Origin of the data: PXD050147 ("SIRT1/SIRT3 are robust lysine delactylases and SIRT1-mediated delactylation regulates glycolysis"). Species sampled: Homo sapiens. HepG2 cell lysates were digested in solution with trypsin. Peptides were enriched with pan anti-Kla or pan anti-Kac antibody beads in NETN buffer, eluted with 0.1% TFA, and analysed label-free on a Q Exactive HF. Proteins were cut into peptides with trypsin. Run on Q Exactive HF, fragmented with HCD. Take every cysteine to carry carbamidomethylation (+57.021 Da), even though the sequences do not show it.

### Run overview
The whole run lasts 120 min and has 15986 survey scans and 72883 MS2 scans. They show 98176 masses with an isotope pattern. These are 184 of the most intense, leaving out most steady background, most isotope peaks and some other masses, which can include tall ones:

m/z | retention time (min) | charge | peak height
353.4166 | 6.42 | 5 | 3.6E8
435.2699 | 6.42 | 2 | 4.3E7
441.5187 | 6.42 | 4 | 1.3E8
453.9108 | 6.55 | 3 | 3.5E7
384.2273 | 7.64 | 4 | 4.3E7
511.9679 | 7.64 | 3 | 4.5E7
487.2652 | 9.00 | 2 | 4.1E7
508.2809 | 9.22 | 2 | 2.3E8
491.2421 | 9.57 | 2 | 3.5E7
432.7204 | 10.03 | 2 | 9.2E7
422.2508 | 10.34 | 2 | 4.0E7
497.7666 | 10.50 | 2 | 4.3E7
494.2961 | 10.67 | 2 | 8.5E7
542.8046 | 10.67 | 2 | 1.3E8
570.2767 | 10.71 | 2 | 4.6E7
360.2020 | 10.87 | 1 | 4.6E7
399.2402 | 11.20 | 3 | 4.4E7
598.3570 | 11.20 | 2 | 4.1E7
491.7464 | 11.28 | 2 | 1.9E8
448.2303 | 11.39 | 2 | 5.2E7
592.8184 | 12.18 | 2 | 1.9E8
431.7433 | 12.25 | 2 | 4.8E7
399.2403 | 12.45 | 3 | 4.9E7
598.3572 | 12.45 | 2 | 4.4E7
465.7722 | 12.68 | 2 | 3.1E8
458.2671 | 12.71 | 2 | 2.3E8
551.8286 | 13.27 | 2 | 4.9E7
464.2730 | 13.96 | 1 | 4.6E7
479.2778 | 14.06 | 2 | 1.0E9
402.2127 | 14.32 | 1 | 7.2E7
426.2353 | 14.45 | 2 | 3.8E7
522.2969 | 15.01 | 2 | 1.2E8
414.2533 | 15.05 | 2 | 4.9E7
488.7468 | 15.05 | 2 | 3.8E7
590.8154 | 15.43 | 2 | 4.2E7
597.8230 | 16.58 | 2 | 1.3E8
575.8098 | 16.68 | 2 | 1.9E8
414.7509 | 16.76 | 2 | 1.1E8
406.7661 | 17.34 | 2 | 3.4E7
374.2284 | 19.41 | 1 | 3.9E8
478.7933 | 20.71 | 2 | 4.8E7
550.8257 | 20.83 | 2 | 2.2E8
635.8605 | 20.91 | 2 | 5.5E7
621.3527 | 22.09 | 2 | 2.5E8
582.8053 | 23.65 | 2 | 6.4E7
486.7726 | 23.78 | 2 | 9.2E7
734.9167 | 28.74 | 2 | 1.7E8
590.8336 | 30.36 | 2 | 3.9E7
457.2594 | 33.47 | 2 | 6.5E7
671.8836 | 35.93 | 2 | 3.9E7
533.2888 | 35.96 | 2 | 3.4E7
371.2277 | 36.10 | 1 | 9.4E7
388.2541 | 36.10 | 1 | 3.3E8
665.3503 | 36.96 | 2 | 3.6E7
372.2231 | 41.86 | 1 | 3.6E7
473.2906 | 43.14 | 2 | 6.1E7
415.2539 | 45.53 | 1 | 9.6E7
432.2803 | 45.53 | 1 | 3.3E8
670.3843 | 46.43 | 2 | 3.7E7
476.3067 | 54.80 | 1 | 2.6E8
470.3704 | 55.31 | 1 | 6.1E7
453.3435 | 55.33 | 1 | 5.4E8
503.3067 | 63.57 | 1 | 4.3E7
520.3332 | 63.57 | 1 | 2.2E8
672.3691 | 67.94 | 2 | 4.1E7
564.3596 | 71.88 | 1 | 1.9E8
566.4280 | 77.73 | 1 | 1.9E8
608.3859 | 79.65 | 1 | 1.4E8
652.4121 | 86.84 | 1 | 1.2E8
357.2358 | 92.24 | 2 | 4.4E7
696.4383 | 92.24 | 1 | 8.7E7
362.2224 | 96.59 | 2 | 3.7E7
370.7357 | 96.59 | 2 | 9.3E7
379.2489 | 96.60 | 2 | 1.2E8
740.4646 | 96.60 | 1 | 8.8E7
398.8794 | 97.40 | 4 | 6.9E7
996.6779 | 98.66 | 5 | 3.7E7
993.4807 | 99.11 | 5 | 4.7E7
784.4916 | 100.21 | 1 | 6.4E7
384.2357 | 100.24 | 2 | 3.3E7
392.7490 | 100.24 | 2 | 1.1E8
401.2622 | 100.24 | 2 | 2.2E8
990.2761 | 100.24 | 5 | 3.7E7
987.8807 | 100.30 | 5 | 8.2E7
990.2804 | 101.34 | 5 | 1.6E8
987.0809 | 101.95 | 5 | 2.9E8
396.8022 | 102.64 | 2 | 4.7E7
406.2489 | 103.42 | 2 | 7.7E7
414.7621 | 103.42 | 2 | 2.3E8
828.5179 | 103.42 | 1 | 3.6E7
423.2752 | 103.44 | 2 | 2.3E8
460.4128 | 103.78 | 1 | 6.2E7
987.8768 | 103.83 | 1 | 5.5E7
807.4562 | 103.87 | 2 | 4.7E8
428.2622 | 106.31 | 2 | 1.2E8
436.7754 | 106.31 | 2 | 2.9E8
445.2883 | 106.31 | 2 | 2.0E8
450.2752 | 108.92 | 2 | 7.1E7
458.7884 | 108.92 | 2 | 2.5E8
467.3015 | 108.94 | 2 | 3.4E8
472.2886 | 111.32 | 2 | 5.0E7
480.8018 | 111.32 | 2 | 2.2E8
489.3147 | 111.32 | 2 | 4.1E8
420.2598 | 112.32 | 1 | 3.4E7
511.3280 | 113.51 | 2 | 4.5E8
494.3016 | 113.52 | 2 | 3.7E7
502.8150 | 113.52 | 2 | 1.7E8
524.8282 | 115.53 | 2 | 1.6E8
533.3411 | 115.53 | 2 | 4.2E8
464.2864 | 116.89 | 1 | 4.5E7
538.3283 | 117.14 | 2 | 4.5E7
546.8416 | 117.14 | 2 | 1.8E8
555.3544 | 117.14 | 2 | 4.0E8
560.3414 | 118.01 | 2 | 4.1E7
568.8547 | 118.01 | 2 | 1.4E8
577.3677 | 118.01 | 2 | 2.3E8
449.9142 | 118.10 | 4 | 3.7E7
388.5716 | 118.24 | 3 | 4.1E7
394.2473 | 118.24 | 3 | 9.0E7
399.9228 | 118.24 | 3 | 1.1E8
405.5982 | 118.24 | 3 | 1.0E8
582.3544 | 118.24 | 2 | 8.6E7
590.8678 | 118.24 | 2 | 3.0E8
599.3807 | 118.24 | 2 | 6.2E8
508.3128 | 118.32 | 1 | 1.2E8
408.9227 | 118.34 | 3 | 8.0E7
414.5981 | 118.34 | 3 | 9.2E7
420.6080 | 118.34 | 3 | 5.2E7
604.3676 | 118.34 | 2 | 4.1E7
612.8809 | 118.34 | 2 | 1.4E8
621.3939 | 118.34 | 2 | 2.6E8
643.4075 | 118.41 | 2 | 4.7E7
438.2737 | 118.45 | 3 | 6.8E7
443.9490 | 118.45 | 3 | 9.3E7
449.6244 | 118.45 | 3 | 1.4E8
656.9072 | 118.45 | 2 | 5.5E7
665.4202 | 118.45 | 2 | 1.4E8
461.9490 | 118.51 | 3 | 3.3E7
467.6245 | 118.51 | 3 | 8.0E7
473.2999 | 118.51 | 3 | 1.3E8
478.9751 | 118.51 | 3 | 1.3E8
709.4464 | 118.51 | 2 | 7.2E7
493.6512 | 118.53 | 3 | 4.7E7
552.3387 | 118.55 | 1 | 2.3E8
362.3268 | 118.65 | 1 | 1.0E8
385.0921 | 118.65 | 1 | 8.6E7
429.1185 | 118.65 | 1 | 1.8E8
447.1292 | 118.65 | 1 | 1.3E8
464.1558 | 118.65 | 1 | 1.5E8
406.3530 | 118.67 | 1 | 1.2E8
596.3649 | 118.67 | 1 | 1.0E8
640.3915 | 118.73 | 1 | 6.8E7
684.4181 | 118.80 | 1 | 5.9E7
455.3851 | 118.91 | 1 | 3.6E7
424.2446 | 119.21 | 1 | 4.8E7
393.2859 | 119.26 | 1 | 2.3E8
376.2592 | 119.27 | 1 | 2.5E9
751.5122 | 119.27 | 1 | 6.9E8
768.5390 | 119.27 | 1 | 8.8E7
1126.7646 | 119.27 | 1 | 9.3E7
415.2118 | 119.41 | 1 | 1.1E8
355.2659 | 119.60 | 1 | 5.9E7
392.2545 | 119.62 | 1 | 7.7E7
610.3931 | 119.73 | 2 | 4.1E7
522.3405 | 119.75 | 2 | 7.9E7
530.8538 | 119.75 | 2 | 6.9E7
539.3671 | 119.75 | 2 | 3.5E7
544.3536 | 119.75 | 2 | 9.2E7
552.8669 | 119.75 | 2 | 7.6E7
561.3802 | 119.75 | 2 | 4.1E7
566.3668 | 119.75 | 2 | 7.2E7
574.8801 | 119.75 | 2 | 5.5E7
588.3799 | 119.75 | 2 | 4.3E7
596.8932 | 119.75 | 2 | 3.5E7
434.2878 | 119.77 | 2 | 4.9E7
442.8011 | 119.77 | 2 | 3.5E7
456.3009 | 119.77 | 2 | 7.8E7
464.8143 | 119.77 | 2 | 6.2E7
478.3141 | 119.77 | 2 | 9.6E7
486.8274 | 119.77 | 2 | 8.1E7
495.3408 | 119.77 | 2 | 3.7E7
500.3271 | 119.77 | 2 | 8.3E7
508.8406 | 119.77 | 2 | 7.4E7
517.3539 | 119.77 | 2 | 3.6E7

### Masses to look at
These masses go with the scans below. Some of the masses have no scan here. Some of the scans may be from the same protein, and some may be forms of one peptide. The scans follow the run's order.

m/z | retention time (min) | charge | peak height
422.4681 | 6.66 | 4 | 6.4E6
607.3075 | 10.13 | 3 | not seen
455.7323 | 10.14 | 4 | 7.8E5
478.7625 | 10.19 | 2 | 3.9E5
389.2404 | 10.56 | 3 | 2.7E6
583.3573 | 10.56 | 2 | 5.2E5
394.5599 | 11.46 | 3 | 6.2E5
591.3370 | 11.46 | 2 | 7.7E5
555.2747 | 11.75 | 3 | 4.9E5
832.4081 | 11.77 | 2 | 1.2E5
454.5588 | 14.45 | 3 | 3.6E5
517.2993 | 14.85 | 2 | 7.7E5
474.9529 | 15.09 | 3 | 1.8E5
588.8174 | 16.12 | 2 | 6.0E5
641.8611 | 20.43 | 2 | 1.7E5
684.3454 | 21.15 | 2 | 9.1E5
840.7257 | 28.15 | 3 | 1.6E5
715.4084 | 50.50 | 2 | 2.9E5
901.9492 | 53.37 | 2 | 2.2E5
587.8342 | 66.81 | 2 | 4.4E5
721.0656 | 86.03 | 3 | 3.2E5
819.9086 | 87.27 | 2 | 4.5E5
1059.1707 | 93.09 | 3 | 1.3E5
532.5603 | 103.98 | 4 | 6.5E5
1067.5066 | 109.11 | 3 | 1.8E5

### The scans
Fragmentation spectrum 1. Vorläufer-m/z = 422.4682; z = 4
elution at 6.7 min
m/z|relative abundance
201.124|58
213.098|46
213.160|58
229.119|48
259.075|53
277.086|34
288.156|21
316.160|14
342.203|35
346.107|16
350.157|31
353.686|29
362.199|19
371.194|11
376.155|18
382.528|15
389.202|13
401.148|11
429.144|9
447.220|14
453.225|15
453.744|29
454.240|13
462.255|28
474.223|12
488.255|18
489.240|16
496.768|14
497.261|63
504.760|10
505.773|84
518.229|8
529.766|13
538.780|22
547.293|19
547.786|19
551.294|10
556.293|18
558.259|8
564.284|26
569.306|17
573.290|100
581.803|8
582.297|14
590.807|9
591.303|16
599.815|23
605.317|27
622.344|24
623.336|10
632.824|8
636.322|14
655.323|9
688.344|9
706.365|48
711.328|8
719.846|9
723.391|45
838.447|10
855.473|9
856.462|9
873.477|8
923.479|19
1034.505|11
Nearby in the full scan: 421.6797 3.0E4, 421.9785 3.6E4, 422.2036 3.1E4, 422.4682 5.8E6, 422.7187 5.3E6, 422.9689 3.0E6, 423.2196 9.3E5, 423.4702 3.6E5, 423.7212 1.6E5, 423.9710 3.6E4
Top hit: unknown

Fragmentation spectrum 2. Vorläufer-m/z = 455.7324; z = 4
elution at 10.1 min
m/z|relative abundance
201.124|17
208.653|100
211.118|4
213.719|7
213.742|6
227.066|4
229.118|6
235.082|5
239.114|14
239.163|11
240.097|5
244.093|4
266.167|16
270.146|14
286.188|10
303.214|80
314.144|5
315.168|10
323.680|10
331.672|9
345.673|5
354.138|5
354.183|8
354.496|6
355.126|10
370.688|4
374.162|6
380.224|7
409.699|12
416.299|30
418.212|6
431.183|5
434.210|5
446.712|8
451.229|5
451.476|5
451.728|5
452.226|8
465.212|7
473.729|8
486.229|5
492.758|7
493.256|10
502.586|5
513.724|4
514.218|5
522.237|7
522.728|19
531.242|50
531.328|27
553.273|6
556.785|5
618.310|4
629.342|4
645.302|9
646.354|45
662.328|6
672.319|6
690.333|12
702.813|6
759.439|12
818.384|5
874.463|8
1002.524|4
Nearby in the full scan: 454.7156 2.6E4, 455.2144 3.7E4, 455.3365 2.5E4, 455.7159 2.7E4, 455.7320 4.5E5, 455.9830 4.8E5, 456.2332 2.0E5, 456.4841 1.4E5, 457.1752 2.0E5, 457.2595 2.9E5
Top hit: K[Lactyl]NHTHQQDIDDLKR
Estimated confidence: 90%
Protein: Protein max (MAX, P61244)
Interpreted peaks:
* 201.124 = DI-CO internal
* 208.653 = y(3)++
* 211.118 = HT-CO internal
* 229.118 = DI internal
* 239.114 = HT internal
* 244.093 = QD internal
* 266.167 = y(4)++
* 286.188 = y(2)-NH3
* 303.214 = y(2)
* 315.168 = b(2)
* 323.680 = y(5)++
* 345.673 = b(5)++
* 354.496 = b(8)+++
* 380.224 = y(6)++
* 409.699 = b(6)++
* 416.299 = y(3)
* 434.210 = b(3)-H2O
* 451.229 = parent-H2O++++
* 451.476 = parent-NH3++++
* 451.728 = parent-NH3++++ M+1
* 452.226 = b(3)
* 465.212 = b(7)-NH3++
* 473.729 = b(7)++
* 492.758 = y(8)-H2O++
* 493.256 = y(8)-NH3++
* 502.586 = y(12)+++
* 522.237 = b(8)-H2O++
* 522.728 = b(8)-NH3++
* 531.242 = b(8)++
* 531.328 = y(4)
* 553.273 = b(4)
* 556.785 = y(9)-H2O++
* 645.302 = b(10)++
* 646.354 = y(5)
* 672.319 = b(5)-H2O
* 690.333 = b(5)
* 702.813 = b(11)++
* 759.439 = y(6)
* 818.384 = b(6)
* 874.463 = y(7)
* 1002.524 = y(8)

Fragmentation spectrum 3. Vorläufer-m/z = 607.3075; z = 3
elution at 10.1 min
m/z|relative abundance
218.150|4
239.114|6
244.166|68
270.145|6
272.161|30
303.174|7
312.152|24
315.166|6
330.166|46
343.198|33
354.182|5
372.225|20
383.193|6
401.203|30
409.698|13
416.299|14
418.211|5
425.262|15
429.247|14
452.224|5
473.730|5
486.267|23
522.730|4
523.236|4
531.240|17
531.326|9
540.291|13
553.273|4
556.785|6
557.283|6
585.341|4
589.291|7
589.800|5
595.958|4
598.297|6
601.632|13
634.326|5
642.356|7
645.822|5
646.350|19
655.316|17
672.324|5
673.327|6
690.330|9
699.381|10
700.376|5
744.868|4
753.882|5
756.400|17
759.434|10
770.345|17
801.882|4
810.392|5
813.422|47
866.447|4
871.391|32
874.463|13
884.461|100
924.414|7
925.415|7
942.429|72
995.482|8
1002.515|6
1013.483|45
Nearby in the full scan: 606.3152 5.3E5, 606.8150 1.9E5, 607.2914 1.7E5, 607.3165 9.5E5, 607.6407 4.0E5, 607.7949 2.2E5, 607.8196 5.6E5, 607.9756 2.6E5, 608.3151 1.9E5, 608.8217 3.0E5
Same neutral mass as scan 2, at another charge and at about the same time. The peaks in common include that scan's b(7)++, b(8)++, y(3), y(4), y(5), y(6), y(7) and y(8).
Top hit: K[Lactyl]NHTHQQDIDDLKR
Estimated confidence: 90%
Protein: Protein max (MAX, P61244)
Interpreted peaks:
* 315.166 = b(2)
* 409.698 = b(6)++
* 416.299 = y(3)
* 452.224 = b(3)
* 473.730 = b(7)++
* 522.730 = b(8)-NH3++
* 523.236 = b(8)-NH3++ M+1
* 531.240 = b(8)++
* 531.326 = y(4)
* 553.273 = b(4)
* 556.785 = y(9)-H2O++
* 557.283 = y(9)-NH3++
* 601.632 = parent-NH3+++
* 634.326 = y(10)++
* 646.350 = y(5)
* 672.324 = b(5)-H2O
* 690.330 = b(5)
* 744.868 = y(12)-NH3++
* 759.434 = y(6)
* 801.882 = y(13)-NH3++
* 810.392 = y(13)++
* 874.463 = y(7)
* 1002.515 = y(8)

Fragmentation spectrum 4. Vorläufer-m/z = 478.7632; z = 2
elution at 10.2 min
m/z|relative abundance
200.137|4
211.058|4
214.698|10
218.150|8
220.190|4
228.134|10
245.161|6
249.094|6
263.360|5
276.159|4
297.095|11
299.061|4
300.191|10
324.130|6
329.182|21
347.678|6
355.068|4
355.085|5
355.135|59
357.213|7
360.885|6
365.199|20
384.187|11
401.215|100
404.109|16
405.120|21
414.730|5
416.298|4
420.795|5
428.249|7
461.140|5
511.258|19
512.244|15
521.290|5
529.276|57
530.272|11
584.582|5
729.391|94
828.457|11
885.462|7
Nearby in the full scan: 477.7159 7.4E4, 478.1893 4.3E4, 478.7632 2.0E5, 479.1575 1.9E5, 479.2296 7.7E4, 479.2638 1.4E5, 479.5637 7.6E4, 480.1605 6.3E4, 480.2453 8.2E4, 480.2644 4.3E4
Top hit: AGVK[Lactyl]QPER
Estimated confidence: 75%
Lower-ranked matches: another sequence or form [25%]
Protein: PHD finger protein 3 (PHF3, Q92576), if the peptide is right
Interpreted peaks:
* 200.137 = a(3)
* 228.134 = b(3)
* 300.191 = VK[Lactyl] internal
* 329.182 = K[Lactyl]Q internal
* 357.213 = GVK[Lactyl] internal
* 365.199 = y(5)++
* 384.187 = y(3)-NH3
* 401.215 = y(3)
* 414.730 = y(6)++
* 428.249 = b(4)
* 511.258 = y(4)-H2O
* 512.244 = y(4)-NH3
* 529.276 = y(4)
* 729.391 = y(5)
* 828.457 = y(6)
* 885.462 = y(7)

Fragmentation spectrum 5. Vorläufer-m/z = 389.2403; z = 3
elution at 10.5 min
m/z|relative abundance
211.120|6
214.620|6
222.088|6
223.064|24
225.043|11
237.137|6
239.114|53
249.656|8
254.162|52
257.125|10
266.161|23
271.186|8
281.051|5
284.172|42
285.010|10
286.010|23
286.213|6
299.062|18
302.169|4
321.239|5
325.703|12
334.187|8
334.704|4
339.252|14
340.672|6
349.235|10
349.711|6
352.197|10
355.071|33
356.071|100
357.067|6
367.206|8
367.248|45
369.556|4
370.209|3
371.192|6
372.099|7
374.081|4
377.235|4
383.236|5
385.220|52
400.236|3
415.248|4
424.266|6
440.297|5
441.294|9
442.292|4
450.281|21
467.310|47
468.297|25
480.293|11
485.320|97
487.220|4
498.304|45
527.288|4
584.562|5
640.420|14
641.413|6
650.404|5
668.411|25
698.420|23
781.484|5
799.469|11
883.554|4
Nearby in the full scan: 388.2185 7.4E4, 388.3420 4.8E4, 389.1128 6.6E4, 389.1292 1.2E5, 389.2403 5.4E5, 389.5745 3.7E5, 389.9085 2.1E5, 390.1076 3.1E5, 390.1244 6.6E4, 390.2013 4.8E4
Top hit: RPITK[Lactyl]ITHK
Estimated confidence: 75%
Lower-ranked matches: another sequence or form [25%]
Protein: PHD finger protein 3 (PHF3, Q92576), if the peptide is right
Interpreted peaks:
* 211.120 = TH-CO internal
* 237.137 = b(2)-NH3
* 239.114 = TH internal
* 249.656 = y(4)++
* 254.162 = b(2)
* 266.161 = y(2)-H2O
* 284.172 = y(2)
* 302.169 = TK[Lactyl] internal
* 325.703 = b(5)-H2O++
* 334.187 = ITH-H2O internal
* 339.252 = a(3)
* 349.235 = b(3)-H2O
* 349.711 = y(5)++
* 352.197 = ITH internal
* 367.206 = y(3)-H2O
* 367.248 = b(3)
* 383.236 = parent-H2O+++
* 385.220 = y(3)
* 400.236 = y(6)++
* 440.297 = a(4)
* 450.281 = b(4)-H2O
* 468.297 = b(4)
* 480.293 = y(4)-H2O
* 498.304 = y(4)
* 640.420 = a(5)
* 650.404 = b(5)-H2O
* 668.411 = b(5)
* 698.420 = y(5)
* 799.469 = y(6)

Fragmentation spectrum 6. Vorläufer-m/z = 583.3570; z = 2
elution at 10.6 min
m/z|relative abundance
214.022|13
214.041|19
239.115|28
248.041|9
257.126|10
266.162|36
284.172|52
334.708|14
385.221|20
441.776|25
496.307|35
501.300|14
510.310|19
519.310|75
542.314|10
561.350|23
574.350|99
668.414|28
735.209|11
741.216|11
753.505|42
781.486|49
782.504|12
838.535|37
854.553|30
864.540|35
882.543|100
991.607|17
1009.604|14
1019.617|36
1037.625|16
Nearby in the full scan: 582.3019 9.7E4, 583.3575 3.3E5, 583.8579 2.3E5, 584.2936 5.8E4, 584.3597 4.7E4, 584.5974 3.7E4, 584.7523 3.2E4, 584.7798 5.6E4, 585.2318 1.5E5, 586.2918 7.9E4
Top hit: RPITK[Lactyl]ITHK
Estimated confidence: 90%
Protein: PHD finger protein 3 (PHF3, Q92576)
Interpreted peaks:
* 239.115 = TH internal
* 266.162 = y(2)-H2O
* 284.172 = y(2)
* 334.708 = b(5)++
* 385.221 = y(3)
* 441.776 = b(7)++
* 496.307 = y(8)-H2O++
* 501.300 = b(8)-H2O++
* 510.310 = b(8)++
* 574.350 = parent-H2O++
* 668.414 = b(5)
* 753.505 = a(6)
* 781.486 = b(6)
* 854.553 = a(7)
* 864.540 = b(7)-H2O
* 882.543 = b(7)
* 991.607 = y(8)-H2O
* 1009.604 = y(8)
* 1019.617 = b(8)

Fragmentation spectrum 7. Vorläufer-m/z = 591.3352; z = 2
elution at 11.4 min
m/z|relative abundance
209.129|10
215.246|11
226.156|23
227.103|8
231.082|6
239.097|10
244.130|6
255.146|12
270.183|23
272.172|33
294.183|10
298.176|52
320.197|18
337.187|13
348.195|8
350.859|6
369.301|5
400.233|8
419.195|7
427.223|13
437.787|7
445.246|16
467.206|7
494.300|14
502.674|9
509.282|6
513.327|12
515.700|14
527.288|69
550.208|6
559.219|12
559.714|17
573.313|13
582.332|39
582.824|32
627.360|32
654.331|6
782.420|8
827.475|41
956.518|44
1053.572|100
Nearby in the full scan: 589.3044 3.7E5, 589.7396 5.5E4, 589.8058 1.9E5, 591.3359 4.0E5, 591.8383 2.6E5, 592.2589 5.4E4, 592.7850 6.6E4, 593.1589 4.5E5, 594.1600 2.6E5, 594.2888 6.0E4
Top hit: KPEK[Lactyl]NLQPR
Estimated confidence: 75%
Lower-ranked matches: another sequence or form [25%]
Protein: PHD finger protein 3 (PHF3, Q92576), if the peptide is right
Interpreted peaks:
* 209.129 = b(2)-NH3
* 226.156 = b(2)
* 227.103 = PE internal
* 255.146 = y(2)-NH3
* 272.172 = y(2)
* 337.187 = b(3)-H2O
* 400.233 = y(3)
* 427.223 = PEK[Lactyl] internal
* 527.288 = y(8)++
* 582.332 = parent-H2O++
* 582.824 = parent-NH3++
* 627.360 = y(5)
* 827.475 = y(6)
* 956.518 = y(7)
* 1053.572 = y(8)

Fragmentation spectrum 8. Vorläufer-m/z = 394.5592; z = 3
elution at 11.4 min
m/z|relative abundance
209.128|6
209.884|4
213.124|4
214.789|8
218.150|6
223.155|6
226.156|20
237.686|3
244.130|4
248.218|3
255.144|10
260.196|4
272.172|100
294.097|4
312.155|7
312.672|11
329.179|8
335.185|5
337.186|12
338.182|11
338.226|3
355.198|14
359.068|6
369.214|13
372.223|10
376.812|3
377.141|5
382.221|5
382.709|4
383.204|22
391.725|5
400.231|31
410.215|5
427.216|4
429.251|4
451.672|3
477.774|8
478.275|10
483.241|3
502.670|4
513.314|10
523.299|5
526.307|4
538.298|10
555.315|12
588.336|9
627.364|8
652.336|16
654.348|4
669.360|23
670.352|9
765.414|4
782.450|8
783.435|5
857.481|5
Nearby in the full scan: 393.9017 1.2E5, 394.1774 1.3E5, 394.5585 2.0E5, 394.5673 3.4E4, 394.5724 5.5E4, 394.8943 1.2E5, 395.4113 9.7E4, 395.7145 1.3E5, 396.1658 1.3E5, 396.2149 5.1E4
Top hit: KPEK[Lactyl]NLQPR
Estimated confidence: 75%
Lower-ranked matches: another sequence or form [25%]
Protein: PHD finger protein 3 (PHF3, Q92576), if the peptide is right
Interpreted peaks:
* 209.128 = b(2)-NH3
* 226.156 = b(2)
* 255.144 = y(2)-NH3
* 272.172 = y(2)
* 335.185 = b(5)++
* 337.186 = b(3)-H2O
* 355.198 = b(3)
* 382.221 = y(3)-H2O
* 383.204 = y(3)-NH3
* 391.725 = b(6)++
* 400.231 = y(3)
* 513.314 = y(4)
* 555.315 = b(4)
* 627.364 = y(5)
* 652.336 = b(5)-NH3
* 654.348 = PEK[Lactyl]NL internal
* 669.360 = b(5)
* 765.414 = b(6)-NH3
* 782.450 = b(6)

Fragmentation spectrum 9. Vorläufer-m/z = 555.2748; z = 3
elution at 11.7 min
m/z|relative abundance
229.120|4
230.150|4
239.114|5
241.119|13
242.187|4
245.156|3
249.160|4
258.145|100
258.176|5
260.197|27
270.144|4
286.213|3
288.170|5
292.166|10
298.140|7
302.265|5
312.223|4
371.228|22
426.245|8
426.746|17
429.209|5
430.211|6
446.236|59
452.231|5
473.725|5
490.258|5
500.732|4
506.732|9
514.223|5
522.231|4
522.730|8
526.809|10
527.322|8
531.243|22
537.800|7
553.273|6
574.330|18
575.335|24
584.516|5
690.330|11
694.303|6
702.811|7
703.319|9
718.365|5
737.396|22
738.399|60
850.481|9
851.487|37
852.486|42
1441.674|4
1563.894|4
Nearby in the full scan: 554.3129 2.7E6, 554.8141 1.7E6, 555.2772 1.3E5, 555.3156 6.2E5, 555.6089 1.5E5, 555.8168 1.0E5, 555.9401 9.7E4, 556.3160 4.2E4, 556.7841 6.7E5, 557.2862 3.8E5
Compared with scan 2, the neutral mass is about 156.10 Da lighter. Recurring here: scan 2's b(3), b(4), b(5), b(7)++, b(8)++ and b(11)++. Moved by the same mass: scan 2's y(3) to 260.197 (y(2) here), y(5) to 490.258 (y(4) here), y(7) to 718.365 (y(6) here).
Top hit: K[Lactyl]NHTHQQDIDDLK
Estimated confidence: 90%
Protein: Protein max (MAX, P61244)
Interpreted peaks:
* 242.187 = y(2)-H2O
* 260.197 = y(2)
* 298.140 = b(2)-NH3
* 452.231 = b(3)
* 473.725 = b(7)++
* 490.258 = y(4)
* 522.231 = b(8)-H2O++
* 522.730 = b(8)-NH3++
* 531.243 = b(8)++
* 553.273 = b(4)
* 690.330 = b(5)
* 694.303 = b(11)-NH3++
* 702.811 = b(11)++
* 703.319 = b(11)++ M+1
* 718.365 = y(6)

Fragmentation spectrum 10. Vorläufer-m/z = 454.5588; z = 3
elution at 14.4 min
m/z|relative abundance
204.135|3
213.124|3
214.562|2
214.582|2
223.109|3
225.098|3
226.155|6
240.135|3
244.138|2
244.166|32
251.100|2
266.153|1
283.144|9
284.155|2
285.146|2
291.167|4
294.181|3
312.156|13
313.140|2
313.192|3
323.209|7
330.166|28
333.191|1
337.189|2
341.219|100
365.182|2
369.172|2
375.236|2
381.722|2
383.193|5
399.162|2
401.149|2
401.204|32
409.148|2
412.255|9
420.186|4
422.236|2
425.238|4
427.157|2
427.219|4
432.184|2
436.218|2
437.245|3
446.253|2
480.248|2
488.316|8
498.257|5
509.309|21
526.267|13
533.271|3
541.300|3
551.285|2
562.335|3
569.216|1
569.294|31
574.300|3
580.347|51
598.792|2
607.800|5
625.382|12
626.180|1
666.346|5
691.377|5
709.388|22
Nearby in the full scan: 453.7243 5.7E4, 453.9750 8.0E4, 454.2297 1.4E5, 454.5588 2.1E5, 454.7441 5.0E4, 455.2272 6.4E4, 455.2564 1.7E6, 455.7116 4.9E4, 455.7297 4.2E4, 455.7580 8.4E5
Top hit: FYSDSHHLK[Lactyl]R
Estimated confidence: 40%
Lower-ranked matches: another sequence or form [60%]
Protein: PHD finger protein 3 (PHF3, Q92576), if the peptide is right
Interpreted peaks:
* 283.144 = a(2)
* 313.192 = y(4)++
* 375.236 = y(2)
* 381.722 = y(5)++
* 425.238 = y(6)++
* 488.316 = y(3)
* 526.267 = y(8)++
* 598.792 = y(9)-H2O++
* 607.800 = y(9)++
* 625.382 = y(4)

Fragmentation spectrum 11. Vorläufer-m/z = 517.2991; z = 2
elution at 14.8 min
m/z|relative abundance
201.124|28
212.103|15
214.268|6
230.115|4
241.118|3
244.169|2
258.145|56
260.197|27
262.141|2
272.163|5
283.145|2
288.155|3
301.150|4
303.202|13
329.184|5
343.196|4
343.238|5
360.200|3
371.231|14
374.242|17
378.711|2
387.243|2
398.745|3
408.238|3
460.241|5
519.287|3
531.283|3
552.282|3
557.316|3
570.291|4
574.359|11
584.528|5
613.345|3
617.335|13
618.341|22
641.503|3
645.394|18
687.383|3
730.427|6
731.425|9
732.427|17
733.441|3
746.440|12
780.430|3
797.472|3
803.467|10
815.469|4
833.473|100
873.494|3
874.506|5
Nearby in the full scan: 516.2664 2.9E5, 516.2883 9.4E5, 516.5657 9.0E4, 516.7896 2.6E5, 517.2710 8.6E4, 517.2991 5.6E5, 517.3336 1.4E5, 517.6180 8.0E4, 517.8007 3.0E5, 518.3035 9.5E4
Top hit: TVSTAK[Lactyl]AGVK
Estimated confidence: 75%
Lower-ranked matches: another sequence or form [25%]
Protein: PHD finger protein 3 (PHF3, Q92576), if the peptide is right
Interpreted peaks:
* 201.124 = b(2)
* 272.163 = AK[Lactyl] internal
* 288.155 = b(3)
* 303.202 = y(3)
* 329.184 = K[Lactyl]AG internal
* 343.196 = AK[Lactyl]A internal
* 374.242 = y(4)
* 408.238 = y(8)-H2O++
* 460.241 = b(5)
* 574.359 = y(5)
* 645.394 = y(6)
* 746.440 = y(7)
* 815.469 = y(8)-H2O
* 833.473 = y(8)

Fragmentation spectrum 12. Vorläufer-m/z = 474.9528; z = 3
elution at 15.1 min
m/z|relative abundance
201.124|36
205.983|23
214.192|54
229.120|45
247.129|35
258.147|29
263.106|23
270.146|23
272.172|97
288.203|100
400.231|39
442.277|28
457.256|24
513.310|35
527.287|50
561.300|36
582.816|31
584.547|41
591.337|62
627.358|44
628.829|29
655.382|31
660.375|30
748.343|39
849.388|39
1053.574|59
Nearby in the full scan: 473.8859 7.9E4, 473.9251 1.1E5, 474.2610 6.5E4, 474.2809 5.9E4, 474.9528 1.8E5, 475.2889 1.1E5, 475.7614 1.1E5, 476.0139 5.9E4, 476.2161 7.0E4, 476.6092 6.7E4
Top hit: LKKPEK[Lactyl]NLQPR
Estimated confidence: 70%
Lower-ranked matches: another sequence or form [30%]
Protein: PHD finger protein 3 (PHF3, Q92576), if the peptide is right
Interpreted peaks:
* 214.192 = a(2)
* 272.172 = y(2)
* 400.231 = y(3)
* 513.310 = y(4)
* 527.287 = y(8)++
* 582.816 = y(9)-NH3++
* 591.337 = y(9)++
* 627.358 = y(5)
* 655.382 = y(10)++
* 1053.574 = y(8)

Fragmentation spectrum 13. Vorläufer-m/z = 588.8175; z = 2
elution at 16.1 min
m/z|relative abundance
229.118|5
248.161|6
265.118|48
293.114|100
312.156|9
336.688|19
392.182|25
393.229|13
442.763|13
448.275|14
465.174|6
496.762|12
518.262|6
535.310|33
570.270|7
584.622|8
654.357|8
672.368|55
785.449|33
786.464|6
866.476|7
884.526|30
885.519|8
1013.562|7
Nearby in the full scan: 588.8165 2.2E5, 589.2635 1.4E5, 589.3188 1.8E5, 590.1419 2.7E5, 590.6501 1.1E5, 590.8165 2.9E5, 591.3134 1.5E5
Top hit: YEVIHSK[Lactyl]TK
Estimated confidence: 75%
Lower-ranked matches: another sequence or form [25%]
Protein: PHD finger protein 3 (PHF3, Q92576), if the peptide is right
Interpreted peaks:
* 229.118 = EV internal
* 248.161 = y(2)
* 265.118 = a(2)
* 293.114 = b(2)
* 336.688 = y(5)++
* 392.182 = b(3)
* 393.229 = y(6)++
* 442.763 = y(7)++
* 448.275 = y(3)
* 535.310 = y(4)
* 654.357 = y(5)-H2O
* 672.368 = y(5)
* 785.449 = y(6)
* 884.526 = y(7)
* 1013.562 = y(8)

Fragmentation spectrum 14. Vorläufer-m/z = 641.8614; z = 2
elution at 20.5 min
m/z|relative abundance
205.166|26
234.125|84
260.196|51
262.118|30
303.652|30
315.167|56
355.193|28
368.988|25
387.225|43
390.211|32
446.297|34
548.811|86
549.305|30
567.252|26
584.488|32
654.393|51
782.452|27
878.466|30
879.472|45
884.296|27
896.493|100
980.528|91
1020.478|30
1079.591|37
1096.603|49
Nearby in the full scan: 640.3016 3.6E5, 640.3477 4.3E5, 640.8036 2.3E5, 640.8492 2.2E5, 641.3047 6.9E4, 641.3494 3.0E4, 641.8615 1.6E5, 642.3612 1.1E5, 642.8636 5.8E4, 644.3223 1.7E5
Top hit: SVK[Lactyl]NQAHSVLK
Estimated confidence: 75%
Lower-ranked matches: another sequence or form [25%]
Protein: PHD finger protein 3 (PHF3, Q92576), if the peptide is right
Interpreted peaks:
* 260.196 = y(2)
* 315.167 = b(5)++
* 387.225 = b(3)
* 446.297 = y(4)
* 548.811 = y(9)++
* 654.393 = y(6)
* 782.452 = y(7)
* 879.472 = y(8)-NH3
* 896.493 = y(8)
* 1079.591 = y(9)-NH3
* 1096.603 = y(9)

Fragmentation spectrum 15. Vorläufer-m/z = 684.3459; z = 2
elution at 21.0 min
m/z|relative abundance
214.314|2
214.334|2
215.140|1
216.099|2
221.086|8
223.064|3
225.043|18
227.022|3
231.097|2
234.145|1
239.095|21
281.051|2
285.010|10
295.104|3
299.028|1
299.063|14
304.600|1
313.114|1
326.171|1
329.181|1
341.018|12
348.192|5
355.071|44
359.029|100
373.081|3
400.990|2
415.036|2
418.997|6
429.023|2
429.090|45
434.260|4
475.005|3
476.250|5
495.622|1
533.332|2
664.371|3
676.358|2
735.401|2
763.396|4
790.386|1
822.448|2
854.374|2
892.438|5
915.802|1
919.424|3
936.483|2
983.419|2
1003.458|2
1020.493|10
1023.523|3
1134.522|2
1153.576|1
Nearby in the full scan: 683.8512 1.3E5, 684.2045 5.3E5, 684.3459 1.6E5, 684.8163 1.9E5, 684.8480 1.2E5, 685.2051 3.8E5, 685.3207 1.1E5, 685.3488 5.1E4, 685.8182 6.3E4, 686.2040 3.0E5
Top hit: FK[Lactyl]QESTVATER
Estimated confidence: 40%
Lower-ranked matches: another sequence or form [60%]
Protein: Pinin (PNN, Q9H307), if the peptide is right
Interpreted peaks:
* 348.192 = b(2)
* 476.250 = b(3)
* 676.358 = y(6)
* 763.396 = y(7)
* 892.438 = b(7)
* 1003.458 = y(9)-NH3
* 1020.493 = y(9)

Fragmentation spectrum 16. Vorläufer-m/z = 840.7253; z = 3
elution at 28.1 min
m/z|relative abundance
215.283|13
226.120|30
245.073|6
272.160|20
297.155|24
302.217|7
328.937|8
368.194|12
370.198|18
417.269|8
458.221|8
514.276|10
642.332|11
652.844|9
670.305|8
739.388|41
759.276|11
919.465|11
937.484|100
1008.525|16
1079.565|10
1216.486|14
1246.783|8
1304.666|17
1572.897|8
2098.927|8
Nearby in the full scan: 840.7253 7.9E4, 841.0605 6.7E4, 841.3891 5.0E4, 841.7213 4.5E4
Top hit: AK[Lactyl]ADPDCSNGQPQAAPTPGAPQNR
Estimated confidence: 40%
Lower-ranked matches: another sequence or form [60%]
Protein: Splicing factor YJU2 (YJU2, Q9BW85), if the peptide is right
Interpreted peaks:
* 226.120 = QP internal
* 272.160 = b(2)
* 297.155 = PQA internal
* 368.194 = PQAA internal
* 370.198 = y(7)++
* 458.221 = b(4)
* 514.276 = y(4)
* 642.332 = y(6)
* 652.844 = y(13)++
* 670.305 = b(6)
* 739.388 = y(7)
* 919.465 = y(9)-H2O
* 937.484 = y(9)
* 1008.525 = y(10)
* 1079.565 = y(11)
* 1216.486 = b(11)
* 1304.666 = y(13)

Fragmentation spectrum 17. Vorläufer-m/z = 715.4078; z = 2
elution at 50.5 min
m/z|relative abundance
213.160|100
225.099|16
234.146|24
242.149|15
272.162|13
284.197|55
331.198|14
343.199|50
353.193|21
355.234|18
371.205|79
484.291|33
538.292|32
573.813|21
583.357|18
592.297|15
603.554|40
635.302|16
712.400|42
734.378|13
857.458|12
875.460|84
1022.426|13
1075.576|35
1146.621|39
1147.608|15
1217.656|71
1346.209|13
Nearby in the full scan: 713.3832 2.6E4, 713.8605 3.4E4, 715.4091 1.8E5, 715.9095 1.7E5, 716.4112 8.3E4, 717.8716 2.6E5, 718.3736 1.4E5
Top hit: IVAAK[Lactyl]YEVIHSK
Estimated confidence: 75%
Lower-ranked matches: another sequence or form [25%]
Protein: PHD finger protein 3 (PHF3, Q92576), if the peptide is right
Interpreted peaks:
* 213.160 = b(2)
* 225.099 = HS internal
* 234.146 = y(2)
* 242.149 = VAA internal
* 272.162 = AK[Lactyl] internal
* 284.197 = b(3)
* 343.199 = AAK[Lactyl] internal
* 353.193 = y(3)-H2O
* 355.234 = b(4)
* 371.205 = y(3)
* 484.291 = y(4)
* 538.292 = y(8)++
* 573.813 = y(9)++
* 583.357 = y(5)
* 592.297 = K[Lactyl]YEV internal
* 712.400 = y(6)
* 857.458 = y(7)-H2O
* 875.460 = y(7)
* 1075.576 = y(8)
* 1146.621 = y(9)
* 1217.656 = y(10)

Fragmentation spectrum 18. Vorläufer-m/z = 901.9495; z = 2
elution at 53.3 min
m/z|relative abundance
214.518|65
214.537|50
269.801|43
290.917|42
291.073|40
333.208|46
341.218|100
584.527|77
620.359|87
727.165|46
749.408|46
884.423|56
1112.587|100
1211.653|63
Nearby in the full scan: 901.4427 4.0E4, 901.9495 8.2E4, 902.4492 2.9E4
Top hit: NSQSSSVSYLESK[Lactyl]SVK selected as M+1
Estimated confidence: 40%
Lower-ranked matches: another sequence or form [60%]
Protein: PHD finger protein 3 (PHF3, Q92576), if the peptide is right
Interpreted peaks:
* 333.208 = y(3)
* 620.359 = y(5)
* 749.408 = y(6)
* 1112.587 = y(9)
* 1211.653 = y(10)

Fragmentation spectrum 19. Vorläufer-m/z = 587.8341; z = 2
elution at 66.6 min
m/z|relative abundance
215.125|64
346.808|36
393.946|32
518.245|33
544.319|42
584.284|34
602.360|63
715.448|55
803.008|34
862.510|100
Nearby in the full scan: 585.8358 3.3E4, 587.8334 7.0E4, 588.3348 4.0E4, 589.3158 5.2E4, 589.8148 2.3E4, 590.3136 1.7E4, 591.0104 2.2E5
Top hit: SPQFINLK[Lactyl]R
Estimated confidence: 80%
Lower-ranked matches: another sequence or form [20%]
Protein: PHD finger protein 3 (PHF3, Q92576), if the peptide is right
Interpreted peaks:
* 544.319 = y(8)++
* 602.360 = y(4)
* 715.448 = y(5)
* 862.510 = y(6)

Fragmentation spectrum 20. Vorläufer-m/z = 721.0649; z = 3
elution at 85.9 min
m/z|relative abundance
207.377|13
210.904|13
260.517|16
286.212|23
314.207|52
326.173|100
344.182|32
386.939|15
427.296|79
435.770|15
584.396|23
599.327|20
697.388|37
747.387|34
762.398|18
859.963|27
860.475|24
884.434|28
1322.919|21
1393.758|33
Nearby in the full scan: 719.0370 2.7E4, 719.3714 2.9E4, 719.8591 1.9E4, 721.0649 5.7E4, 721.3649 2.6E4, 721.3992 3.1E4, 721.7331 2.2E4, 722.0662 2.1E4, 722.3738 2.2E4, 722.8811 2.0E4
Top hit: LTEVPVEPVLTVHPESK[Lactyl]SK
Estimated confidence: 35%
Lower-ranked matches: another sequence or form [65%]
Protein: Pinin (PNN, Q9H307), if the peptide is right
Interpreted peaks:
* 314.207 = VLT internal
* 326.173 = b(3)-H2O
* 344.182 = b(3)
* 599.327 = y(10)++
* 697.388 = y(12)++
* 747.387 = y(6)
* 859.963 = y(15)++
* 884.434 = y(7)
* 1393.758 = y(12)

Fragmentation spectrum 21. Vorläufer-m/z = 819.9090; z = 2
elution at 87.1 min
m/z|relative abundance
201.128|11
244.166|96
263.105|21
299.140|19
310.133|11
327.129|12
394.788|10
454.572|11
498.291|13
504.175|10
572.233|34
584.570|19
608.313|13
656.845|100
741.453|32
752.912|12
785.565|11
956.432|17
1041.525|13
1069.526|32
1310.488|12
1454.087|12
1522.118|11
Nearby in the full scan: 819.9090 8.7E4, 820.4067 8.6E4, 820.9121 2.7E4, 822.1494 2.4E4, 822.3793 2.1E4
Top hit: YYPPDFDPSK[Lactyl]IPK
Estimated confidence: 40%
Lower-ranked matches: another sequence or form [60%]
Protein: Splicing factor YJU2 (YJU2, Q9BW85), if the peptide is right
Interpreted peaks:
* 244.166 = y(2)
* 263.105 = DF internal
* 299.140 = a(2)
* 498.291 = PSK[Lactyl]I internal
* 572.233 = PPDFD internal
* 608.313 = y(10)++
* 656.845 = y(11)++
* 741.453 = y(6)

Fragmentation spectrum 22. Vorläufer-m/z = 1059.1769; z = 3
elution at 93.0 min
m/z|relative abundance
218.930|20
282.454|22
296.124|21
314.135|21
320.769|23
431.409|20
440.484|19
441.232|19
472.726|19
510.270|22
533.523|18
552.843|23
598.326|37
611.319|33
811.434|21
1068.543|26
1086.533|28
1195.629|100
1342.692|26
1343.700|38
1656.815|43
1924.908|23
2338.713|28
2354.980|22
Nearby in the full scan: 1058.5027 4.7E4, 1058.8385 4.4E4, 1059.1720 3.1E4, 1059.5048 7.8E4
Top hit: GSAVATSHFEVGNTCPSEFPSK[Lactyl]SITFTSR selected as M+2
Estimated confidence: 40%
Lower-ranked matches: another sequence or form [60%]
Protein: PHD finger protein 3 (PHF3, Q92576), if the peptide is right
Interpreted peaks:
* 296.124 = PSE-H2O internal
* 314.135 = PSE internal
* 510.270 = y(4)
* 598.326 = y(10)++
* 611.319 = y(5)
* 811.434 = y(7)
* 1086.533 = b(11)
* 1195.629 = y(10)
* 1342.692 = y(11)
* 1343.700 = y(11) M+1

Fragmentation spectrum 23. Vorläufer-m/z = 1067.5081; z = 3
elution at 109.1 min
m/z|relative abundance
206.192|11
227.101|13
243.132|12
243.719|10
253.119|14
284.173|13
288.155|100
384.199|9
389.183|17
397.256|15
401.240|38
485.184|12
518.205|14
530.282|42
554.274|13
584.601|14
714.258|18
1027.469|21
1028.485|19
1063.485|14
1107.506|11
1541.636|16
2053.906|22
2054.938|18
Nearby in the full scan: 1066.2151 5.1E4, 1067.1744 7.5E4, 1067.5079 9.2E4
Top hit: SK[Lactyl]IEVSTEEAPEEENDFFNSFTTVLHK selected as M+1
Estimated confidence: 35%
Lower-ranked matches: another sequence or form [65%]
Protein: PHD finger protein 3 (PHF3, Q92576), if the peptide is right
Interpreted peaks:
* 227.101 = PE internal
* 243.132 = IE internal
* 284.173 = y(2)
* 288.155 = b(2)
* 397.256 = y(3)
* 401.240 = b(3)
* 485.184 = PEEE internal
* 530.282 = b(4)
* 714.258 = PEEEND internal
* 1027.469 = y(17)++

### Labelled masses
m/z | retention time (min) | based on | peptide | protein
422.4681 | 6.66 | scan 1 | no label | -
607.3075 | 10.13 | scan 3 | K[Lactyl]NHTHQQDIDDLKR | MAX
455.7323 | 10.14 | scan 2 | K[Lactyl]NHTHQQDIDDLKR | MAX
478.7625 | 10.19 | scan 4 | AGVK[Lactyl]QPER (uncertain) | PHF3, if the peptide is right
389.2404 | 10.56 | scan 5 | RPITK[Lactyl]ITHK (uncertain) | PHF3, if the peptide is right
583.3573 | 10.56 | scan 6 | RPITK[Lactyl]ITHK | PHF3
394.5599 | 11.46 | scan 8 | KPEK[Lactyl]NLQPR (uncertain) | PHF3, if the peptide is right
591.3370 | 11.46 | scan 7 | KPEK[Lactyl]NLQPR (uncertain) | PHF3, if the peptide is right
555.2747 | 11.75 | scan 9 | K[Lactyl]NHTHQQDIDDLK | MAX
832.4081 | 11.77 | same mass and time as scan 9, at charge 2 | K[Lactyl]NHTHQQDIDDLK | MAX
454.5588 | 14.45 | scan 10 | FYSDSHHLK[Lactyl]R (only a guess) | PHF3, if the peptide is right
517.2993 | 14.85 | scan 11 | TVSTAK[Lactyl]AGVK (uncertain) | PHF3, if the peptide is right
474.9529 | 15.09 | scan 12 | LKKPEK[Lactyl]NLQPR (uncertain) | PHF3, if the peptide is right
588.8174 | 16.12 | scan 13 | YEVIHSK[Lactyl]TK (uncertain) | PHF3, if the peptide is right
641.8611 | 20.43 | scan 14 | SVK[Lactyl]NQAHSVLK (uncertain) | PHF3, if the peptide is right
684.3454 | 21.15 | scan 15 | FK[Lactyl]QESTVATER (only a guess) | PNN, if the peptide is right
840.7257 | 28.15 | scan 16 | AK[Lactyl]ADPDCSNGQPQAAPTPGAPQNR (only a guess) | YJU2, if the peptide is right
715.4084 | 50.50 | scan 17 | IVAAK[Lactyl]YEVIHSK (uncertain) | PHF3, if the peptide is right
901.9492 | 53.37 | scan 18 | NSQSSSVSYLESK[Lactyl]SVK selected as M+1 (only a guess) | PHF3, if the peptide is right
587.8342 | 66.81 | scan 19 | SPQFINLK[Lactyl]R (uncertain) | PHF3, if the peptide is right
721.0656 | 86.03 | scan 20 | LTEVPVEPVLTVHPESK[Lactyl]SK (only a guess) | PNN, if the peptide is right
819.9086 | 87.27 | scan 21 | YYPPDFDPSK[Lactyl]IPK (only a guess) | YJU2, if the peptide is right
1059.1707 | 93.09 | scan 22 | GSAVATSHFEVGNTCPSEFPSK[Lactyl]SITFTSR selected as M+2 (only a guess) | PHF3, if the peptide is right
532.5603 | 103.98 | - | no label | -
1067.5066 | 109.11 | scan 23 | SK[Lactyl]IEVSTEEAPEEENDFFNSFTTVLHK selected as M+1 (only a guess) | PHF3, if the peptide is right

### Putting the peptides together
- Scans 2, 3 and 9: 2 peptides of Protein max (MAX, P61244). These scans cover residues 77-90 of its 160 residues.